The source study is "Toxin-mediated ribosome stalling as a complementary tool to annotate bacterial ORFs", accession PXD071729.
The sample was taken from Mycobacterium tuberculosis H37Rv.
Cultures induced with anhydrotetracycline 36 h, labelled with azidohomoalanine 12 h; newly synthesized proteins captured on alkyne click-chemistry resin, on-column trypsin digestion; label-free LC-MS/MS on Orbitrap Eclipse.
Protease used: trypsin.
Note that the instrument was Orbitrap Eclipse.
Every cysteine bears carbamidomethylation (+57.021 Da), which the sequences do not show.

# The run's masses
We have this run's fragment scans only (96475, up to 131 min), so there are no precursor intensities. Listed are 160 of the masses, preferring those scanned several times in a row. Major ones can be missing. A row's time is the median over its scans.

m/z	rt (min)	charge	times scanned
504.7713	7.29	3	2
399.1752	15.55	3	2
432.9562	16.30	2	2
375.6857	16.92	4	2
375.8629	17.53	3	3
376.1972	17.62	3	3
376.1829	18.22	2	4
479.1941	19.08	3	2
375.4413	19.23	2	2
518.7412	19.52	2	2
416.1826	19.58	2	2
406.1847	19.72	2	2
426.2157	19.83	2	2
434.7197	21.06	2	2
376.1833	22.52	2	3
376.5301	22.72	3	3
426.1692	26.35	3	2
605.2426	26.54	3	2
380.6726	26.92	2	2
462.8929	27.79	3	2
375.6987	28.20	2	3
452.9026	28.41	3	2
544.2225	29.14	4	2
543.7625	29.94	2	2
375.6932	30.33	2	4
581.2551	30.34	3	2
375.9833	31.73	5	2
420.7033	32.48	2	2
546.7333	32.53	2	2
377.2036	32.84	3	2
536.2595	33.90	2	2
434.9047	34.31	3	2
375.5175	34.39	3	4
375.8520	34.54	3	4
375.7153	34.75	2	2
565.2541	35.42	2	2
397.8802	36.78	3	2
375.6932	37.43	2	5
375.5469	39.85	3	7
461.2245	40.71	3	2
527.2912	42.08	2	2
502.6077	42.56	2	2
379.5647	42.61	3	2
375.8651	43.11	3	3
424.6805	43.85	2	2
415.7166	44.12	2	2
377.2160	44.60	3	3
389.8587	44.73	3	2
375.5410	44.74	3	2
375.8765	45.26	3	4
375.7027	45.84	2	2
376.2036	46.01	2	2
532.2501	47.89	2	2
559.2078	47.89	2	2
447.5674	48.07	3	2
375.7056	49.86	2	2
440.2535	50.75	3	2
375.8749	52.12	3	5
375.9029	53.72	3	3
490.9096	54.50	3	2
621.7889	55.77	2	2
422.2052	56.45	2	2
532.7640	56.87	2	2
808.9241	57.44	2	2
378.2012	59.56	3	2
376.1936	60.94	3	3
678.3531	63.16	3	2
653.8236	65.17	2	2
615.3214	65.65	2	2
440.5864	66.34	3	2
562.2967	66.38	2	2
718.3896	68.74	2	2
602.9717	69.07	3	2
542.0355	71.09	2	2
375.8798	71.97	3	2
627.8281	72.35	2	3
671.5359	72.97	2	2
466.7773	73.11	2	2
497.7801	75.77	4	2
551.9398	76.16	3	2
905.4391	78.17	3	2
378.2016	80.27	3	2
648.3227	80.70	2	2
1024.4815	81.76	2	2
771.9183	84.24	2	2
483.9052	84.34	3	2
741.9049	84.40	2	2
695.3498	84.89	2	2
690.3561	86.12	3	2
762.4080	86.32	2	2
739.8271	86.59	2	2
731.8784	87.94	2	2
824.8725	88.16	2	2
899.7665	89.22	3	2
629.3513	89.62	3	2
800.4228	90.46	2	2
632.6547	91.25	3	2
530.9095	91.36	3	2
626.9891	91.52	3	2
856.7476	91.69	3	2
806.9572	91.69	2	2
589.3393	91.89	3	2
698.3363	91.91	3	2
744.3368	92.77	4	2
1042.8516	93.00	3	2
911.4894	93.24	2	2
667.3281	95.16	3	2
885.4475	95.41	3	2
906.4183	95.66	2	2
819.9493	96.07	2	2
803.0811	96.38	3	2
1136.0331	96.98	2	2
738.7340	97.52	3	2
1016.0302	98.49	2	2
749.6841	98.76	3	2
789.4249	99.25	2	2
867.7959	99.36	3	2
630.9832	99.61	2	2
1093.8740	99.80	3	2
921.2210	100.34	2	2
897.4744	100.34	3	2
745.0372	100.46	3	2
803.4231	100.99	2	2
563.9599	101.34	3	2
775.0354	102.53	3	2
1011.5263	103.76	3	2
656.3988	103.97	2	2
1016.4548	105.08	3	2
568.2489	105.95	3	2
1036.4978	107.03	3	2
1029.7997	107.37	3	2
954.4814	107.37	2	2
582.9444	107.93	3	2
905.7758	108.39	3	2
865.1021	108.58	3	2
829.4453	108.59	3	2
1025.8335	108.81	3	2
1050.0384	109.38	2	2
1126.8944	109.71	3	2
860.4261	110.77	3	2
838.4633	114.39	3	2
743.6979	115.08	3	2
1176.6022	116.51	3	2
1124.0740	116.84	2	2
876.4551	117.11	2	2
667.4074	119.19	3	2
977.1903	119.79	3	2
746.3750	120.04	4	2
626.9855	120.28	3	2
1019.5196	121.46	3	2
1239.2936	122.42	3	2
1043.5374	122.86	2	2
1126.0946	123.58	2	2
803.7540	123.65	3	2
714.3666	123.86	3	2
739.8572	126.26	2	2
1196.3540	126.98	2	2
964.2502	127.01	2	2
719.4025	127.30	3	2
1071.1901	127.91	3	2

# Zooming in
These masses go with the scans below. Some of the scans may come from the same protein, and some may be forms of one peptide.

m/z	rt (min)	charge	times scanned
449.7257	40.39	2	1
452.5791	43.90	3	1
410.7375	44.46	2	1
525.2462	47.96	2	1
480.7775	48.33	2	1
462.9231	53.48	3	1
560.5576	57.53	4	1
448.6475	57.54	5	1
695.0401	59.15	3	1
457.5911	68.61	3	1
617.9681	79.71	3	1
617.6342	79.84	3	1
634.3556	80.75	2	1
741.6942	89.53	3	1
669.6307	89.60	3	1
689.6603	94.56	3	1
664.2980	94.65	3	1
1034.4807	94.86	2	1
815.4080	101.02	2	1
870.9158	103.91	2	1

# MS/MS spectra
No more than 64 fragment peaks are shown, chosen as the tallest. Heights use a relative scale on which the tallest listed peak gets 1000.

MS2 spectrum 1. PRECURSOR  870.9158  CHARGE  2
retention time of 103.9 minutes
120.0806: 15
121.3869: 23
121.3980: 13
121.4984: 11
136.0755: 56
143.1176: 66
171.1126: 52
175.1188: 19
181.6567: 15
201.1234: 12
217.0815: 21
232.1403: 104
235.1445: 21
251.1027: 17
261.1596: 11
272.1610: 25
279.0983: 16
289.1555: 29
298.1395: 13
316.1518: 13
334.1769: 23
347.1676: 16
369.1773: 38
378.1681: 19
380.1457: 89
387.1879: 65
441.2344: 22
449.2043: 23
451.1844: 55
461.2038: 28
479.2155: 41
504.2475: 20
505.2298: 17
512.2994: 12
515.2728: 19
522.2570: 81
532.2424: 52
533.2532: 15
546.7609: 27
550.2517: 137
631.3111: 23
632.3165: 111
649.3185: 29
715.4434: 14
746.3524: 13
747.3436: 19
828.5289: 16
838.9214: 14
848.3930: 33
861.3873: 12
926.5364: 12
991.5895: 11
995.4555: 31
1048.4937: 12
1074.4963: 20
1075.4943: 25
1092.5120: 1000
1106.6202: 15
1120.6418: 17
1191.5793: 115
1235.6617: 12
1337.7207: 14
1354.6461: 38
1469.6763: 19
Peptide call: AVTDYVPFTDWVDGR
Assignment confidence: very strong
Could also be: none in contention
Protein: Glutamate--cysteine ligase EgtA (egtA, P9WPK7)
Identified fragments: {"120.08": "imm. F", "136.08": "imm. Y", "143.12": "a2+", "171.11": "b2+", "175.12": "y1+", "201.12": "int(VT)", "217.08": "int(TD)", "232.14": "y2+", "251.10": "int(DY-CO)", "272.16": "b3+", "279.10": "int(DY)", "298.14": "int(VTD-H2O)", "316.15": "int(VTD)", "347.17": "y3+", "369.18": "b4-H2O+", "378.17": "int(DYV)", "380.15": "int(TDY)", "387.19": "b4+", "461.20": "int(PFTD)", "479.22": "int(VTDY)", "522.26": "a5+", "532.24": "b5-H2O+", "546.76": "y9++", "550.25": "b5+", "631.31": "b6-H2O+", "632.32": "y5+", "649.32": "b6+", "746.35": "int(PFTDWV)", "747.34": "y6+", "848.39": "y7+", "995.46": "y8+", "1074.50": "y9-H2O+", "1075.49": "y9-NH3+", "1092.51": "y9+", "1191.58": "y10+", "1354.65": "y11+", "1469.68": "y12+"}

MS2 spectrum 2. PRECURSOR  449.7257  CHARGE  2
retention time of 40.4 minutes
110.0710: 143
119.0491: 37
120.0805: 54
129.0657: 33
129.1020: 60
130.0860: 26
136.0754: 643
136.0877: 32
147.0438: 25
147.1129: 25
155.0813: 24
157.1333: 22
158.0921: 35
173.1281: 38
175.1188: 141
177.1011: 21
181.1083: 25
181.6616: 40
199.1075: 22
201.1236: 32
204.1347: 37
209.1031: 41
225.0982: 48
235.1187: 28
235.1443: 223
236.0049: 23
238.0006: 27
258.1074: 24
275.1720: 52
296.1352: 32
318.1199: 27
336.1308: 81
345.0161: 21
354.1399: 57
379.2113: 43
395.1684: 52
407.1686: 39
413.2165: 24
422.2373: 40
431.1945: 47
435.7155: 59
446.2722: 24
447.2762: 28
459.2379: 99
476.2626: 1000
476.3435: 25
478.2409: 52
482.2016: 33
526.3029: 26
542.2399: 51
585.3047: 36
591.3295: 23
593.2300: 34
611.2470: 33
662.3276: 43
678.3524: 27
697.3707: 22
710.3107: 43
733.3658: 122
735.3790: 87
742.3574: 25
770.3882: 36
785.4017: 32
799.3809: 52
Peptide call: GAGQYFAGK
Assignment confidence: very strong
Could also be: none in contention
Protein: Probable short chain alcohol dehydrogenase/reductase (Rv3057c, I6YB11)
Identified fragments: {"120.08": "imm. F", "129.07": "b2+", "129.10": "y1-H2O+", "130.09": "y1-NH3+", "136.08": "imm. Y", "147.11": "y1+", "158.09": "a3+", "204.13": "y2+", "275.17": "y3+", "296.14": "b4-H2O+", "422.24": "y4+", "585.30": "y5+", "770.39": "y7+"}
Probable second peptide in the scan: YVESHAADPGFR (3+), giving y1+ 175.12, y3+ 379.21, y4+ 476.26, y6+ 662.33, y7+ 733.37

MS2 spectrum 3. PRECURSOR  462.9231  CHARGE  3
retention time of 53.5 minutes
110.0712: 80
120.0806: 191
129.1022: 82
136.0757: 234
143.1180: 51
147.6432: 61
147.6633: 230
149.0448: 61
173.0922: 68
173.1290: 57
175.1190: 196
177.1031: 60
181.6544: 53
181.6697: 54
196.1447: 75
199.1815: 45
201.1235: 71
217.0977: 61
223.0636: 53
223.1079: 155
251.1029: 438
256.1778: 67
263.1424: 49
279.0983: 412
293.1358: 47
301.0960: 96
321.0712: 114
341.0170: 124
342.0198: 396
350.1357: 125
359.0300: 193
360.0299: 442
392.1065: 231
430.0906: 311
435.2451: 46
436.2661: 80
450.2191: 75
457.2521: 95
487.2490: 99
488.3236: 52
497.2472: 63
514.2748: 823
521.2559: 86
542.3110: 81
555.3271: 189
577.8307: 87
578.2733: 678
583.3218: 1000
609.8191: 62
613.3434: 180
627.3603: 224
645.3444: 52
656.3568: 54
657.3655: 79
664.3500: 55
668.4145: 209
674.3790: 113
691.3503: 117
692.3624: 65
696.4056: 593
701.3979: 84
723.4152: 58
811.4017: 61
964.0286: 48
Peptide call: RVPTELIGAM[+15.9949]QR
Assignment confidence: very strong
Could also be: none in contention
Protein: Glutamate--cysteine ligase EgtA (egtA, P9WPK7)
Identified fragments: {"120.08": "b2-NH3++", "175.12": "y1+", "217.10": "y3-NH3++", "256.18": "b2+", "436.27": "b4-H2O+", "450.22": "y3+", "457.25": "precursor-NH3+++", "514.27": "y5-CH4SO+", "521.26": "y4+", "555.33": "a5+", "578.27": "y5+", "583.32": "b5+", "627.36": "y6-CH4SO+", "668.41": "a6+", "691.35": "y6+", "696.41": "b6+"}

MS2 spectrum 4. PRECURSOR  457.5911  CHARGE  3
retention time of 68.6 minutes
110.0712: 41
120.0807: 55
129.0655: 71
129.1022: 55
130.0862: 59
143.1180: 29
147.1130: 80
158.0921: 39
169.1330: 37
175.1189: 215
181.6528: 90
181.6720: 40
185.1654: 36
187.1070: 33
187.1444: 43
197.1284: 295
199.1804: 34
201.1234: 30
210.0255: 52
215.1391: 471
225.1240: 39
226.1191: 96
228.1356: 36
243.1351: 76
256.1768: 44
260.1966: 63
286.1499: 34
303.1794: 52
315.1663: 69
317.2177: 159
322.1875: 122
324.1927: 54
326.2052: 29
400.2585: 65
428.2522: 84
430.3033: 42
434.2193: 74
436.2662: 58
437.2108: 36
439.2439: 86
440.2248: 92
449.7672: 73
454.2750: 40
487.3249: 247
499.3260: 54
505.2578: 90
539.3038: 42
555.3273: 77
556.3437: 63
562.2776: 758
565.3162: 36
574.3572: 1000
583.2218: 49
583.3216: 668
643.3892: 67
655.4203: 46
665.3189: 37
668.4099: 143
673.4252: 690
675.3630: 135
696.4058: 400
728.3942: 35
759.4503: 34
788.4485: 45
Relative to scan 3, the neutral mass is about 16.00 Da lighter. Recurring here: that scan's b2+, b5+, b6+ and y1+. Shifted by that mass: scan 3's y3+ to 434.22, y4+ to 505.26, y5+ to 562.28, y6+ to 675.36.
Peptide call: RVPTELIGAMQR
Assignment confidence: very strong
Could also be: none in contention
Protein: Glutamate--cysteine ligase EgtA (egtA, P9WPK7)
Identified fragments: {"120.08": "b2-NH3++", "158.09": "y1-NH3+", "175.12": "y1+", "256.18": "b2+", "286.15": "y2-NH3+", "303.18": "y2+", "434.22": "y3+", "436.27": "b4-H2O+", "454.28": "b4+", "505.26": "y4+", "555.33": "a5+", "562.28": "y5+", "565.32": "b5-H2O+", "583.32": "b5+", "668.41": "a6+", "675.36": "y6+", "696.41": "b6+", "788.45": "y7+"}
Probable second peptide in the scan: EIVSGLGLK (2+), giving y1+ 147.11, b2+ 243.14, y2+ 260.20, y3+ 317.22, y4+ 430.30, y5+ 487.32, y6+ 574.36, y7+ 673.43

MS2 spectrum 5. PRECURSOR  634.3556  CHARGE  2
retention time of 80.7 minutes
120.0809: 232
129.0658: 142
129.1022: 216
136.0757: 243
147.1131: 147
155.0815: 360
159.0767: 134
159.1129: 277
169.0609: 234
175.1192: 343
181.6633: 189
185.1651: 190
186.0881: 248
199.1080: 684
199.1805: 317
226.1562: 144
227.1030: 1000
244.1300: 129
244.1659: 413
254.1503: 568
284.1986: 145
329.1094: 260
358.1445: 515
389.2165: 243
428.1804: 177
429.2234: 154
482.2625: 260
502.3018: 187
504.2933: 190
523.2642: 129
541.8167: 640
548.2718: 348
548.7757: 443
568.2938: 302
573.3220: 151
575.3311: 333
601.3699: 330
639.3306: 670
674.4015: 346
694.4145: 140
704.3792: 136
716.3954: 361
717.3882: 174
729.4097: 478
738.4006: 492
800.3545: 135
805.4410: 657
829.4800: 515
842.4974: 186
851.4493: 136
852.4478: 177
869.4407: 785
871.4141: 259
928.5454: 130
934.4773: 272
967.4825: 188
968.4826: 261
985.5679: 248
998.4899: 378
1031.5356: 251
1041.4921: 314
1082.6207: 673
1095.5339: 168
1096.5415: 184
Peptide call: GQPGVLDVLNQK
Assignment confidence: very strong
Could also be: none in contention
Protein: Cell division protein FtsX (ftsX, P9WG19)
Identified fragments: {"129.10": "y1-H2O+", "147.11": "y1+", "169.06": "b2-NH3+", "186.09": "b2+", "254.15": "int(PGV)", "389.22": "y3+", "482.26": "int(PGVLD)", "502.30": "y4+", "541.82": "y10++", "601.37": "y5+", "716.40": "y6+", "829.48": "y7+", "928.55": "y8+", "985.57": "y9+", "1082.62": "y10+"}
Probable second peptide in the scan: ATPEMVAFM[+15.9949]VR (2+), giving y1+ 175.12, y4+ 568.29, y5+ 639.33, y6+ 738.40, y7+ 869.44, y9+ 1095.53

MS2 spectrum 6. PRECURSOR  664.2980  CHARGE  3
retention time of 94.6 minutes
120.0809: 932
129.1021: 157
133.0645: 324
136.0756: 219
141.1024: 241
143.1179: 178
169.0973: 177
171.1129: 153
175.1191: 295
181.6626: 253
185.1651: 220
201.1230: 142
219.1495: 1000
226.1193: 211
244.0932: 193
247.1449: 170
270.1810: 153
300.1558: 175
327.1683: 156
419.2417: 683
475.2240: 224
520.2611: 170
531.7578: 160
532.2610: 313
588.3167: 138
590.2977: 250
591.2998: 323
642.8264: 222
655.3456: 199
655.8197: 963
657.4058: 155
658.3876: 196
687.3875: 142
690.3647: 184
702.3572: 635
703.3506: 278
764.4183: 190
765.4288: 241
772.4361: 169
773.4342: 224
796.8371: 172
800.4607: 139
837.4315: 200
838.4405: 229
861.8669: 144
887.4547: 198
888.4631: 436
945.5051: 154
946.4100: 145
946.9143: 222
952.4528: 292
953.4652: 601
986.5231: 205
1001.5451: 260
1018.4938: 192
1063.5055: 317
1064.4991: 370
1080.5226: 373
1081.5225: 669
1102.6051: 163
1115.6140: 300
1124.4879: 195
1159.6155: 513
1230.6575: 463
Peptide call: VGLEMEAHCFDPADPFR
Assignment confidence: strong
Could also be: none in contention
Protein: Glutamate--cysteine ligase EgtA (egtA, P9WPK7)
Identified fragments: {"120.08": "imm. F", "129.10": "a2+", "175.12": "y1+", "270.18": "b3+", "419.24": "y3+", "702.36": "y6+", "796.84": "y13++", "946.41": "y16++", "946.91": "y16++ M+1", "1124.49": "y9+"}

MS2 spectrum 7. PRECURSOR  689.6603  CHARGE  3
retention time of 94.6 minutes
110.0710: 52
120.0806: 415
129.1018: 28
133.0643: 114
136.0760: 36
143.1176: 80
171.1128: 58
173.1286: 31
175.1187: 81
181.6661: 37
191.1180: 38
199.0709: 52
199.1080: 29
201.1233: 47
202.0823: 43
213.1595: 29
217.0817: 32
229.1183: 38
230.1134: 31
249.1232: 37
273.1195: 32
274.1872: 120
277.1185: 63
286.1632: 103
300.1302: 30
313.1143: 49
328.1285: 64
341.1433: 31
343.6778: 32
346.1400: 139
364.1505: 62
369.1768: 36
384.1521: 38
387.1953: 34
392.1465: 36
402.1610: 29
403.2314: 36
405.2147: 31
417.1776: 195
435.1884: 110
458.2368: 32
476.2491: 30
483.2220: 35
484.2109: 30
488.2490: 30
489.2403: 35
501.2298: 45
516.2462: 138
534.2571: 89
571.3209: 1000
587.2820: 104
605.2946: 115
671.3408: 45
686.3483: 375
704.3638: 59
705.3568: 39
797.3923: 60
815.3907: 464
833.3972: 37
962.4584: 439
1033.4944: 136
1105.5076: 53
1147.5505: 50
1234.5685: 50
Peptide call: ESFAVAVESNAFEDPAEVR
Assignment confidence: very strong
Could also be: none in contention
Protein: Putative ligase Rv1013 (pks16, O05598)
Identified fragments: {"120.08": "imm. F", "143.12": "int(AV-CO)", "171.11": "int(AV)", "175.12": "y1+", "199.07": "b2-H2O+", "201.12": "int(VE-CO)", "202.08": "int(SN)", "217.08": "b2+", "229.12": "int(VE)", "249.12": "int(FE-CO)", "273.12": "int(SNA)", "274.19": "y2+", "277.12": "int(FE)", "286.16": "y5++", "343.68": "y6++", "346.14": "b3-H2O+", "364.15": "b3+", "392.15": "int(FED)", "402.16": "int(ESNA)", "403.23": "y3+", "405.21": "int(SFAV)", "417.18": "b4-H2O+", "435.19": "b4+", "516.25": "b5-H2O+", "534.26": "b5+", "571.32": "y5+", "587.28": "b6-H2O+", "605.29": "b6+", "686.35": "y6+", "704.36": "b7+", "815.39": "y7+", "833.40": "b8+", "962.46": "y8+", "1033.49": "y9+", "1105.51": "b11+", "1147.55": "y10+", "1234.57": "y11+"}

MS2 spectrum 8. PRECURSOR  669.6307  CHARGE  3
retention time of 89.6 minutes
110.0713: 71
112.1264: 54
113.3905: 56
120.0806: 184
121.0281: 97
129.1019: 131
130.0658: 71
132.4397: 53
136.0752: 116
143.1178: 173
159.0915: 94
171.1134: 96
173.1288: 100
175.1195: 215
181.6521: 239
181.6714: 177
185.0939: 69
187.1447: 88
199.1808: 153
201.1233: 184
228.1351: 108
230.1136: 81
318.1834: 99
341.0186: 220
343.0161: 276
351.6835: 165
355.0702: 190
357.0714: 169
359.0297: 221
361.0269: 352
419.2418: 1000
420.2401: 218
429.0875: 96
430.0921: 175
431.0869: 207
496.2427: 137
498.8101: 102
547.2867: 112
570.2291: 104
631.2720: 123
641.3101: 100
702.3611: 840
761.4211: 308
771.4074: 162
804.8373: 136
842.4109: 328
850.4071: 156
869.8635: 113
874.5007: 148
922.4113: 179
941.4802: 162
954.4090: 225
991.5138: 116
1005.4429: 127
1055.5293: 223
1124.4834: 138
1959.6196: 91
Against scan 6, the neutral mass is about 16.00 Da heavier. The peaks in common include scan 6's y1+, y3+, y6+ and y9+. Shifted by that mass, divided by the ion's charge: that scan's y13++ to 804.84, y16++ to 954.41.
Peptide call: VGLEM[+15.9949]EAHCFDPADPFR
Assignment confidence: strong
Could also be: none in contention
Protein: Glutamate--cysteine ligase EgtA (egtA, P9WPK7)
Identified fragments: {"110.07": "imm. H", "120.08": "imm. F", "129.10": "a2+", "175.12": "y1+", "351.68": "y6++", "419.24": "y3+", "631.27": "y10++", "702.36": "y6+", "804.84": "y13++", "922.41": "y16-CH4SO++", "954.41": "y16++", "1124.48": "y9+"}
Probable second peptide in the scan: GLINVAQFTM[+15.9949]TK (2+), giving b2+ 171.11, y4+ 496.24, y7+ 842.41, y8+ 941.48, y9+ 1055.53

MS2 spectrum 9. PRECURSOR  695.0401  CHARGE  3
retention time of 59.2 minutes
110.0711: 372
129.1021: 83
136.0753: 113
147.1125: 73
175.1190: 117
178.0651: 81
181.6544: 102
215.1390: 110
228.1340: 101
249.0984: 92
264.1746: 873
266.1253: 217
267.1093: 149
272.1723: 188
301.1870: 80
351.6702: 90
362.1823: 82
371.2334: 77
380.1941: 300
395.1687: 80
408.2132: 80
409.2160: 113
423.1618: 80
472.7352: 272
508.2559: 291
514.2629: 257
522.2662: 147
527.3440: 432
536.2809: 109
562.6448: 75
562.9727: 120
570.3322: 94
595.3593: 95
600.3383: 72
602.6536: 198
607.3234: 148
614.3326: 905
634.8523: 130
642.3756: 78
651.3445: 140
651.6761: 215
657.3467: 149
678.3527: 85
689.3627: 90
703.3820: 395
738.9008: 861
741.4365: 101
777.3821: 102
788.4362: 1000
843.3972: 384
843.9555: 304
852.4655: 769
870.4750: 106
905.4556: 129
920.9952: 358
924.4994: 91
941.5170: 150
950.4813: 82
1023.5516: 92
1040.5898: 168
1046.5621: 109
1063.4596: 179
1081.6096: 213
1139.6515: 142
Peptide call: IEHQVAHEVVAEVDVRPR
Assignment confidence: very strong
Could also be: none in contention
Protein: Putative ligase Rv1013 (pks16, O05598)
Identified fragments: {"110.07": "imm. H", "175.12": "y1+", "215.14": "a2+", "228.13": "int(QV)", "249.10": "int(EH-H2O)", "264.17": "y4++", "266.13": "int(HQ)", "267.11": "int(EH)", "272.17": "y2+", "362.18": "b3-H2O+", "380.19": "b3+", "395.17": "int(EHQ)", "408.21": "b7++", "472.74": "b8++", "508.26": "b4+", "522.27": "b9++", "527.34": "y4+", "570.33": "y10++", "607.32": "b5+", "614.33": "y16+++", "634.85": "y11++", "642.38": "y5+", "657.35": "y17+++", "678.35": "b6+", "689.36": "precursor-NH3+++", "703.38": "y12++", "738.90": "y13++", "741.44": "y6+", "788.44": "y14++", "843.96": "y15-NH3++", "852.47": "y15++", "870.48": "y7+", "921.00": "y16++", "924.50": "y8-NH3+", "941.52": "y8+", "1023.55": "y9-NH3+", "1040.59": "y9+", "1139.65": "y10+"}

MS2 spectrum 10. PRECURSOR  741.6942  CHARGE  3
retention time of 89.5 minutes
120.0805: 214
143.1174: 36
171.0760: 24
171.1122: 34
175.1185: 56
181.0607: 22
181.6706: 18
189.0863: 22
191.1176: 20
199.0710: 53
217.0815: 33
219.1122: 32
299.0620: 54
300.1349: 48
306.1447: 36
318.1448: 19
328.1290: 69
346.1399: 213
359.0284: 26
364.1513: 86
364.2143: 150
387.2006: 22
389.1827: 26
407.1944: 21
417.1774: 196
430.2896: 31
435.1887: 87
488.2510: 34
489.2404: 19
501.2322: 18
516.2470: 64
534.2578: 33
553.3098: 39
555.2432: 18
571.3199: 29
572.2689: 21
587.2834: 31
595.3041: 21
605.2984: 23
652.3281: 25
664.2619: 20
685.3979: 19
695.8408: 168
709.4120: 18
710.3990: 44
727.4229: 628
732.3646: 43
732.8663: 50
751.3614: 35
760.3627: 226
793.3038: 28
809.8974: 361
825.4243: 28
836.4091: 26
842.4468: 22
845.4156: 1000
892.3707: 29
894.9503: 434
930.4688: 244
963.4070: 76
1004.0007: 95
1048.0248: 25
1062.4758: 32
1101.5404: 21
Compared with scan 7, the neutral mass is about 156.10 Da heavier. Recurring here: that scan's b2+, b3+, b4+, b5+, b6+ and y1+. Moved by the same mass, divided by the ion's charge: that scan's y2+ to 430.29 (y3+ here), y5+ to 727.42 (y6+ here), y5++ to 364.21 (y6++ here), y6+ to 842.45 (y7+ here).
Peptide call: ESFAVAVESNAFEDPAEVRR
Assignment confidence: very strong
Could also be: none in contention
Protein: Putative ligase Rv1013 (pks16, O05598)
Identified fragments: {"120.08": "imm. F", "143.12": "int(AV-CO)", "171.11": "int(AV)", "175.12": "y1+", "189.09": "a2+", "191.12": "int(FA-CO)", "199.07": "b2-H2O+", "217.08": "b2+", "219.11": "int(FA)", "306.14": "int(SFA)", "346.14": "b3-H2O+", "364.15": "b3+", "364.21": "y6++", "407.19": "a4+", "417.18": "b4-H2O+", "430.29": "y3+", "435.19": "b4+", "516.25": "b5-H2O+", "534.26": "b5+", "553.31": "int(PAEVR)", "587.28": "b6-H2O+", "595.30": "y10++", "605.30": "b6+", "652.33": "y11++", "695.84": "y12++", "709.41": "y6-H2O+", "710.40": "y6-NH3+", "727.42": "y6+", "751.36": "y13-H2O++", "760.36": "y13++", "809.90": "y14++", "825.42": "y7-NH3+", "836.41": "y15-H2O++", "842.45": "y7+", "845.42": "y15++", "894.95": "y16++", "930.47": "y17++", "1004.00": "y18++", "1101.54": "y9-NH3+"}

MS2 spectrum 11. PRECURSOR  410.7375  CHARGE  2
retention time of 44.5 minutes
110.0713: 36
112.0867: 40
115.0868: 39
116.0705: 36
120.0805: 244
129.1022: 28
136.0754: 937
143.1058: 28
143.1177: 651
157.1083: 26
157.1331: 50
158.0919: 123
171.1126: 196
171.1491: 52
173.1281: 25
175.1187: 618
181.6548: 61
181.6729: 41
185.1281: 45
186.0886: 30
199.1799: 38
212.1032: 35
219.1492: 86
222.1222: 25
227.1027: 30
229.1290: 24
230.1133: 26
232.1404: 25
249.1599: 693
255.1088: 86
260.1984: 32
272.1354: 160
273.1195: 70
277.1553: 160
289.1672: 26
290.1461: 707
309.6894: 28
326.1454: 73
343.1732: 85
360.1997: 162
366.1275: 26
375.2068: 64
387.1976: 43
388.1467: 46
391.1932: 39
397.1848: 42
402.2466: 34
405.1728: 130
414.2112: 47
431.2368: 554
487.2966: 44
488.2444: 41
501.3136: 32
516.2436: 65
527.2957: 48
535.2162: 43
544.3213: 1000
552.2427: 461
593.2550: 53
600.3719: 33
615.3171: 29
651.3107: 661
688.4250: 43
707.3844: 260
Peptide call: LYLAANR
Assignment confidence: very strong
Could also be: none in contention
Protein: Glutamate--cysteine ligase EgtA (egtA, P9WPK7)
Identified fragments: {"112.09": "imm. R-NH3", "136.08": "imm. Y", "157.11": "y1-H2O+", "157.13": "int(LA-CO)", "158.09": "y1-NH3+", "175.12": "y1+", "185.13": "int(LA)", "186.09": "int(AN)", "249.16": "a2+", "272.14": "y2-NH3+", "277.16": "b2+", "343.17": "y3-NH3+", "360.20": "y3+", "414.21": "y4-NH3+", "431.24": "y4+", "527.30": "y5-NH3+", "544.32": "y5+", "707.38": "y6+"}

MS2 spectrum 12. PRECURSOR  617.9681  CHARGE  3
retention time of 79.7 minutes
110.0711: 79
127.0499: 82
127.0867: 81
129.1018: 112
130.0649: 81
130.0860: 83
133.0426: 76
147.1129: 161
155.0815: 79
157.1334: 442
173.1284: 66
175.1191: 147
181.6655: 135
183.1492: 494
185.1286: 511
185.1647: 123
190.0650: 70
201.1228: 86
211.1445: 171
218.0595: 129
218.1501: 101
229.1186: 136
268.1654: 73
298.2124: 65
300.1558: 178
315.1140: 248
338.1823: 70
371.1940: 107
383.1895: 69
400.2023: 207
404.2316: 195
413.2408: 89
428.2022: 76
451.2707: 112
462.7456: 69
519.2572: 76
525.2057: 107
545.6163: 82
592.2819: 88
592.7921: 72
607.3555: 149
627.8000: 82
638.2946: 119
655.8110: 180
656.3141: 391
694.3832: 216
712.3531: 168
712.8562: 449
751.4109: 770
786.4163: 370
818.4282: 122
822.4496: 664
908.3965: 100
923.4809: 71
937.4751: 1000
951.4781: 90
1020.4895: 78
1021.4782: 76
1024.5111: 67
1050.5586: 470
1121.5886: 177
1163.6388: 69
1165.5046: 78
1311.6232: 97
Peptide call: CGPILGASGDHPGIDWAK selected as M+1
Assignment confidence: very strong
Could also be: none in contention
Protein: Glutamate--cysteine ligase EgtA (egtA, P9WPK7)
Identified fragments: {"110.07": "imm. H", "129.10": "y1-H2O+", "130.09": "y1-NH3+", "133.04": "a1+", "147.11": "y1+", "190.07": "a2+", "201.12": "y2-NH3+", "218.06": "b2+", "218.15": "y2+", "268.17": "int(GPI)", "315.11": "b3+", "404.23": "y3+", "519.26": "y4+", "655.81": "y13++", "656.31": "y13++ M+1", "712.35": "y14++", "712.86": "y14++ M+1", "786.42": "y7+", "923.48": "y8+", "1020.49": "y9-H2O+", "1021.48": "y9-NH3+"}

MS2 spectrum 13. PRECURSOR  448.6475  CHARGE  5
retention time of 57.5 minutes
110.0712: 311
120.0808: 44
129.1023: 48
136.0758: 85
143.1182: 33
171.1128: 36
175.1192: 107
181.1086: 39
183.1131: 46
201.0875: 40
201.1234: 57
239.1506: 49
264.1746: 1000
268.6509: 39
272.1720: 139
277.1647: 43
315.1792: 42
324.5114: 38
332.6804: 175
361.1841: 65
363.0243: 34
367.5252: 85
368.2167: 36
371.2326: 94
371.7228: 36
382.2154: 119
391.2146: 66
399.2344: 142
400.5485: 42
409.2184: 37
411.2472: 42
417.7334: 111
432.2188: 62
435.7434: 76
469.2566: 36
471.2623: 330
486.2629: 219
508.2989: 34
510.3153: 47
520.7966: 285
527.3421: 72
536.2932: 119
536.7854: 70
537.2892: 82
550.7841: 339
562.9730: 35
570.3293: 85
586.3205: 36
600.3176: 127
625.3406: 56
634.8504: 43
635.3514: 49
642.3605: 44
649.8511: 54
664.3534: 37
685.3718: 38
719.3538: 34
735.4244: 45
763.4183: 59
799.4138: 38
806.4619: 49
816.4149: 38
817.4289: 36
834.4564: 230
Against scan 9, the neutral mass is about 156.10 Da heavier. Recurring here: that scan's y1+, y2+, y4+, y4++, y10++ and y11++. Shifted by that mass, divided by the ion's charge: that scan's b3+ to 536.29 (b4+ here), b4+ to 664.35 (b5+ here), b5+ to 763.42 (b6+ here), b6+ to 834.46 (b7+ here), b7++ to 486.26 (b8++ here).
Peptide call: RIEHQVAHEVVAEVDVRPR
Assignment confidence: very strong
Could also be: none in contention
Protein: Putative ligase Rv1013 (pks16, O05598)
Identified fragments: {"110.07": "imm. H", "143.12": "int(VA-CO)", "171.11": "int(VA)", "175.12": "y1+", "201.09": "int(AE)", "264.17": "y4++", "268.65": "b4++", "272.17": "y2+", "324.51": "b8+++", "332.68": "b5++", "367.53": "b9+++", "382.22": "b6++", "399.23": "b3+", "400.55": "b10+++", "409.22": "b7-NH3++", "411.25": "y3-NH3+", "417.73": "b7++", "435.74": "y7++", "469.26": "y12+++", "471.26": "y8++", "486.26": "b8++", "508.30": "a4+", "510.32": "y4-NH3+", "520.80": "y9++", "527.34": "y4+", "536.29": "b4+", "550.78": "b9++", "570.33": "y10++", "600.32": "b10++", "625.34": "y5-NH3+", "634.85": "y11++", "635.35": "y11++ M+1", "649.85": "b11++", "664.35": "b5+", "685.37": "b12++", "735.42": "a6+", "763.42": "b6+", "806.46": "a7+", "817.43": "b7-NH3+", "834.46": "b7+"}

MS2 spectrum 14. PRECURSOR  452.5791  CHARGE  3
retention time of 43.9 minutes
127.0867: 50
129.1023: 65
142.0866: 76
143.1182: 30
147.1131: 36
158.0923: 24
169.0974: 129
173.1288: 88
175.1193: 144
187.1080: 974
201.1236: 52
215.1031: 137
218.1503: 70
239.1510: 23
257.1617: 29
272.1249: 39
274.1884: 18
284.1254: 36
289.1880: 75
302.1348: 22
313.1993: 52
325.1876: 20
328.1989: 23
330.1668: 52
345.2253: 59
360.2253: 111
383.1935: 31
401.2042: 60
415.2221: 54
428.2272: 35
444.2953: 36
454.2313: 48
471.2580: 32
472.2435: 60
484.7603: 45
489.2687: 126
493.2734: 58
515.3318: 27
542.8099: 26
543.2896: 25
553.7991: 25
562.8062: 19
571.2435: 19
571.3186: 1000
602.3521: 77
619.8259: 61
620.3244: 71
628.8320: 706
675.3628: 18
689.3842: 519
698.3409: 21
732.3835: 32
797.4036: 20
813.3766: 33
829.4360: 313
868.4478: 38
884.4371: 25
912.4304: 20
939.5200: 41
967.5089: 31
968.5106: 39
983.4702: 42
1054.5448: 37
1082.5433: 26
Peptide call: VDGVRPGCAVAVR
Assignment confidence: very strong
Could also be: none in contention
Protein: Putative ligase Rv1013 (pks16, O05598)
Identified fragments: {"158.09": "y1-NH3+", "175.12": "y1+", "187.11": "a2+", "215.10": "b2+", "257.16": "y2-NH3+", "272.12": "b3+", "274.19": "y2+", "313.20": "int(GVR)", "328.20": "y3-NH3+", "345.23": "y3+", "415.22": "y8++", "428.23": "int(DGVR)", "444.30": "y4+", "484.76": "y9-NH3++", "493.27": "y9++", "515.33": "y5+", "542.81": "y10++", "562.81": "y11-NH3++", "571.32": "y11++", "619.83": "y12-H2O++", "620.32": "y12-NH3++", "628.83": "y12++", "675.36": "y6+", "732.38": "y7+", "829.44": "y8+", "884.44": "a9+", "912.43": "b9+", "968.51": "y9-NH3+", "1054.54": "a11+", "1082.54": "b11+"}

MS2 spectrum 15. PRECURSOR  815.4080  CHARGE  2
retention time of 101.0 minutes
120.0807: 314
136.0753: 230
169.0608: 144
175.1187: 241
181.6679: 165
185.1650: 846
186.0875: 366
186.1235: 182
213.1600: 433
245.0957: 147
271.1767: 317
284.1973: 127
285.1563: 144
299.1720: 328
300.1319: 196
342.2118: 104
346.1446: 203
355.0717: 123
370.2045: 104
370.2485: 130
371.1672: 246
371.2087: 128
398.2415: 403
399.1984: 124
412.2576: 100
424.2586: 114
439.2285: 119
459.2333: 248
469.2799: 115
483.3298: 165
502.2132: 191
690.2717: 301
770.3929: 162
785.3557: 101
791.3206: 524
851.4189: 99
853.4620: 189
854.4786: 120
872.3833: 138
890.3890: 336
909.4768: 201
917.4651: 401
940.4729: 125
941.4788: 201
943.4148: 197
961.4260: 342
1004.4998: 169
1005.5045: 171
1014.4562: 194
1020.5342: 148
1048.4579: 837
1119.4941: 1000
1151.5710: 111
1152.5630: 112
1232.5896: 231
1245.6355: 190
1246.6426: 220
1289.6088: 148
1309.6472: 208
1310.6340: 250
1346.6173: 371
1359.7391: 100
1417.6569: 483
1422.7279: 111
Peptide call: VIAGGIASAVTGMMHGAS
Assignment confidence: very strong
Could also be: none in contention
Protein: Glutamate--cysteine ligase EgtA (egtA, P9WPK7)
Identified fragments: {"185.17": "a2+", "186.09": "int(AGG)", "213.16": "b2+", "284.20": "b3+", "299.17": "int(IAGG)", "370.25": "a5+", "371.17": "y4+", "398.24": "b5+", "502.21": "y5+", "690.27": "y7+", "791.32": "y8+", "872.38": "y9-H2O+", "890.39": "y9+", "943.41": "y10-H2O+", "961.43": "y10+", "1048.46": "y11+", "1119.49": "y12+", "1232.59": "y13+", "1289.61": "y14+", "1346.62": "y15+", "1417.66": "y16+"}

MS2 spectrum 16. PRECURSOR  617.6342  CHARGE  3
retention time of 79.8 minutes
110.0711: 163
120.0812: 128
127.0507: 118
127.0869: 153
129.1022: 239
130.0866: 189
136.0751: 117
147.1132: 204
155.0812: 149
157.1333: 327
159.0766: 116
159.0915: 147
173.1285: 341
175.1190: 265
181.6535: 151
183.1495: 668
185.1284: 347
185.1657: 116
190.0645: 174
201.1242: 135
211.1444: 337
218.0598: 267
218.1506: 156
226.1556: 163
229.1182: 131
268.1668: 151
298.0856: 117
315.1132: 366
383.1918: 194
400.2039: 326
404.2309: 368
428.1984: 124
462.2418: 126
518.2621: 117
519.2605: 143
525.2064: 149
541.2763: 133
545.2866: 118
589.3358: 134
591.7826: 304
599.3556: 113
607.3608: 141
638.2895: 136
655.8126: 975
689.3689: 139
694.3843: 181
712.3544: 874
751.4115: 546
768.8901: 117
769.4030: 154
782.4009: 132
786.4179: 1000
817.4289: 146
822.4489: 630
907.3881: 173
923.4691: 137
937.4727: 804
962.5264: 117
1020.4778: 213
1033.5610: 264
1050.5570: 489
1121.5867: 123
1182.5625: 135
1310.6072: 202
Peptide call: CGPILGASGDHPGIDWAK
Assignment confidence: very strong
Could also be: none in contention
Protein: Glutamate--cysteine ligase EgtA (egtA, P9WPK7)
Identified fragments: {"110.07": "imm. H", "127.09": "int(GP-CO)", "129.10": "y1-H2O+", "130.09": "y1-NH3+", "147.11": "y1+", "155.08": "int(GP)", "159.08": "int(AS)", "159.09": "imm. W", "183.15": "int(PI-CO)", "190.06": "a2+", "201.12": "y2-NH3+", "211.14": "int(PI)", "218.06": "b2+", "218.15": "y2+", "229.12": "int(ID)", "268.17": "int(GPI)", "315.11": "b3+", "383.19": "int(PGID)", "400.20": "a4+", "404.23": "y3+", "428.20": "b4+", "462.24": "y8++", "519.26": "y4+", "541.28": "b5+", "545.29": "y16+++", "591.78": "y11++", "655.81": "y13++", "689.37": "y6+", "712.35": "y14++", "768.89": "y15++", "786.42": "y7+", "817.43": "y16++", "923.47": "y8+", "1182.56": "y11+", "1310.61": "y13+"}

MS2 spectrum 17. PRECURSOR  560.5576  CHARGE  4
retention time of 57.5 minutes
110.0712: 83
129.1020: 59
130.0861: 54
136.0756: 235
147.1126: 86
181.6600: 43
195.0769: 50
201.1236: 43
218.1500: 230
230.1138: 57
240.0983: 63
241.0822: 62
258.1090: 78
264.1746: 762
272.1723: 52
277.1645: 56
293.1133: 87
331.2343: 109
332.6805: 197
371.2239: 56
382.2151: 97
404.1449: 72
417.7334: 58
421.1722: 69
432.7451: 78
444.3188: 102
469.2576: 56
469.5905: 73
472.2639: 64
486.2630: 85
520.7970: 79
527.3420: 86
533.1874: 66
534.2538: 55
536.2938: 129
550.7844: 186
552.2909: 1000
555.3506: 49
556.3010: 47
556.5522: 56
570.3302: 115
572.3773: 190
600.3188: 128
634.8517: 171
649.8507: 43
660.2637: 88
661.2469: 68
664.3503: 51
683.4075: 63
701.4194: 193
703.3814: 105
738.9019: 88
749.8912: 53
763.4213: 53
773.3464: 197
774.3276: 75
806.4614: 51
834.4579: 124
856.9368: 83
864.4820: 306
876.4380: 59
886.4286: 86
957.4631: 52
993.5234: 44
Same neutral mass as scan 13, in a different charge state and at about the same time. Recurring here: that scan's b11++, y2+, y4+, y4++, y9++, y10++, y11++ and y12+++.
Peptide call: RIEHQVAHEVVAEVDVRPR
Assignment confidence: very strong
Could also be: none in contention
Protein: Putative ligase Rv1013 (pks16, O05598)
Identified fragments: {"110.07": "imm. H", "264.17": "y4++", "272.17": "y2+", "332.68": "b5++", "371.22": "y6++", "382.22": "b6++", "417.73": "b7++", "469.26": "y12+++", "469.59": "y12+++ M+1", "486.26": "b8++", "520.80": "y9++", "527.34": "y4+", "536.29": "b4+", "550.78": "b9++", "556.30": "precursor-NH3++++", "556.55": "precursor-NH3++++ M+1", "570.33": "y10++", "600.32": "b10++", "634.85": "y11++", "649.85": "b11++", "664.35": "b5+", "703.38": "y12++", "738.90": "y13++", "749.89": "b13++", "763.42": "b6+", "806.46": "a7+", "834.46": "b7+", "856.94": "b15++"}
Probable second peptide in the scan: QEYEQLIAK (2+), giving y1+ 147.11, y2+ 218.15, b2+ 258.11, y3+ 331.23, b3+ 421.17, y4+ 444.32, y5+ 572.38, y6+ 701.42, y7+ 864.48, y8+ 993.52

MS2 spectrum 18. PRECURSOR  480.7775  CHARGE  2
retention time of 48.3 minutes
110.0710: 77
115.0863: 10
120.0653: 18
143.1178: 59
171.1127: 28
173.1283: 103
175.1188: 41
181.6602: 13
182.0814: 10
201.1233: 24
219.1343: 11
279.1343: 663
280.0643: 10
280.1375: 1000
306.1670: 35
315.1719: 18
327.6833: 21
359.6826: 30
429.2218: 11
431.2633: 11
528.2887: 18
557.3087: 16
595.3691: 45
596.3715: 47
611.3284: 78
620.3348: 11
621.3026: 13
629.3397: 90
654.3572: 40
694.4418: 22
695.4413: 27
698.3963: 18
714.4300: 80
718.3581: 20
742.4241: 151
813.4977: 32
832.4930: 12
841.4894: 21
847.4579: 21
Peptide call: RANSVTLVT
Assignment confidence: very strong
Could also be: none in contention
Protein: Putative ligase Rv1013 (pks16, O05598)
Identified fragments: {"120.07": "y1+", "201.12": "y2-H2O+", "219.13": "y2+", "306.17": "b6-H2O++", "315.17": "b6++", "429.22": "b4+", "528.29": "b5+", "611.33": "b6-H2O+", "629.34": "b6+", "714.43": "a7+", "742.42": "b7+", "813.50": "a8+", "841.49": "b8+"}

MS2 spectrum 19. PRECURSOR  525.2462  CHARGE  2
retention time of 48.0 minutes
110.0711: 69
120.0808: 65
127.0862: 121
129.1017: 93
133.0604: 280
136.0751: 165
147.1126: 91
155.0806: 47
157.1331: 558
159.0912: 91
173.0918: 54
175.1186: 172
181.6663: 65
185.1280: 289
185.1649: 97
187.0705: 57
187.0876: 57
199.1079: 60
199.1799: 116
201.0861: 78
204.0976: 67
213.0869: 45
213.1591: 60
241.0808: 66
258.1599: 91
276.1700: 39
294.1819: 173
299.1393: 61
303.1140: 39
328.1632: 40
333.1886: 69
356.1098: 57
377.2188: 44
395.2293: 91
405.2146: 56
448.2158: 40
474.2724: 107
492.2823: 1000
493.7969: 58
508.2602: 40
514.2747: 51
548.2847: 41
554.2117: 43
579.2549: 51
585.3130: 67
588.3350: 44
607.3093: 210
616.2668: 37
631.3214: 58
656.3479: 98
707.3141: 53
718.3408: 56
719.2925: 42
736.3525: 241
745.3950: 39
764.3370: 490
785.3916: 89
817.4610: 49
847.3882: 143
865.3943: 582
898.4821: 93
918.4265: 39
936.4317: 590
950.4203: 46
Peptide call: VWGQMDSAR
Assignment confidence: strong
Could also be: none in contention
Protein: Glutamate--cysteine ligase EgtA (egtA, P9WPK7)
Identified fragments: {"159.09": "imm. W", "175.12": "y1+", "258.16": "a2+", "333.19": "y3+", "448.22": "y4+", "579.25": "y5+", "707.31": "y6+", "764.34": "y7+", "950.42": "y8+"}
Probable second peptide in the scan: ILSTGGM[+15.9949]LEAAHTTR (3+), giving y4+ 514.27, y5+ 585.31, y6+ 656.35, y7+ 785.39

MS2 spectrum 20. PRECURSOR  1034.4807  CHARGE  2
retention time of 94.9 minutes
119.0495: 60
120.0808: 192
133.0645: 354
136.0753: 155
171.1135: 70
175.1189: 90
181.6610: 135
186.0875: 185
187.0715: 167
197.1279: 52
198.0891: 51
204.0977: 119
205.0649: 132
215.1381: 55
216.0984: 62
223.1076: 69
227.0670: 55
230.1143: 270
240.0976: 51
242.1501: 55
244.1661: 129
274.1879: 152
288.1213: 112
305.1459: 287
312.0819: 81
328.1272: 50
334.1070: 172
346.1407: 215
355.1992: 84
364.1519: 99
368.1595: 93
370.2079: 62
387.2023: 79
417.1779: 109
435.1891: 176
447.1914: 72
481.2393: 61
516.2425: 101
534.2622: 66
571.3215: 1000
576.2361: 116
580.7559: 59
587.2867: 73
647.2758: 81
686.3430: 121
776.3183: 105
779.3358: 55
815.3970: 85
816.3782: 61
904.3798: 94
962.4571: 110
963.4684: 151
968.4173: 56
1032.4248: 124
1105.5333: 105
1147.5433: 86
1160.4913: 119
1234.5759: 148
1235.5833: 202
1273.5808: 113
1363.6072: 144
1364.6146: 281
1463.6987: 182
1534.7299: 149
Peptide call: ESFAVAVESN[+0.9840]AFEDPAEVR
Assignment confidence: weak
Could also be: none in contention
Protein: Putative ligase Rv1013 (pks16, O05598), if the peptide is right
Identified fragments: {"120.08": "imm. F", "175.12": "y1+", "242.15": "int(AVA)", "274.19": "y2+", "346.14": "b3-H2O+", "364.15": "b3+", "417.18": "b4-H2O+", "435.19": "b4+", "516.24": "b5-H2O+", "534.26": "b5+", "571.32": "y5+", "587.29": "b6-H2O+", "686.34": "y6+", "815.40": "y7+", "962.46": "y8+", "1364.61": "y12+", "1534.73": "y14+"}

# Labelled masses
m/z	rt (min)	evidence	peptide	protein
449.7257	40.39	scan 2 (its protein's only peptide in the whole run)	GAGQYFAGK	Probable short chain alcohol dehydrogenase/reductase (I6YB11) (rests on one peptide)
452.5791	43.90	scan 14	VDGVRPGCAVAVR	pks16
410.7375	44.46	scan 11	LYLAANR	egtA
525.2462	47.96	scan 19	VWGQMDSAR	egtA
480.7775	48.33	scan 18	RANSVTLVT	pks16
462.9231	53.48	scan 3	RVPTELIGAM[+15.9949]QR	egtA
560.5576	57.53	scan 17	RIEHQVAHEVVAEVDVRPR	pks16
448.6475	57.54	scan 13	RIEHQVAHEVVAEVDVRPR	pks16
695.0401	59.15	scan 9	IEHQVAHEVVAEVDVRPR	pks16
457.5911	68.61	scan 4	RVPTELIGAMQR	egtA
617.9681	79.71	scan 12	CGPILGASGDHPGIDWAK selected as M+1	egtA
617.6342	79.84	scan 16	CGPILGASGDHPGIDWAK	egtA
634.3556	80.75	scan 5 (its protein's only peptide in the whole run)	GQPGVLDVLNQK	ftsX (rests on one peptide)
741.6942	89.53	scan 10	ESFAVAVESNAFEDPAEVRR	pks16
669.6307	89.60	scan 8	VGLEM[+15.9949]EAHCFDPADPFR	egtA
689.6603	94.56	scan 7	ESFAVAVESNAFEDPAEVR	pks16
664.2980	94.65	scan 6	VGLEMEAHCFDPADPFR	egtA
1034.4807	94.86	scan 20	ESFAVAVESN[+0.9840]AFEDPAEVR (only a guess)	pks16, if the peptide is right
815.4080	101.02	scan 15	VIAGGIASAVTGMMHGAS	egtA
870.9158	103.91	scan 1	AVTDYVPFTDWVDGR	egtA

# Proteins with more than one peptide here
- Scans 1, 3, 4, 6, 8, 11, 12, 15, 16 and 19: 7 peptides of Glutamate--cysteine ligase EgtA (egtA, P9WPK7). These scans cover residues 46-62, 224-250, 270-284, 371-377, 385-396 and 415-432 of its 432 residues.
- Scans 7, 9, 10, 13, 14, 17 and 18: 6 peptides of Putative ligase Rv1013 (pks16, O05598). These scans cover residues 459-471, 479-516 and 536-544 of its 544 residues. Scan 20 may belong here too.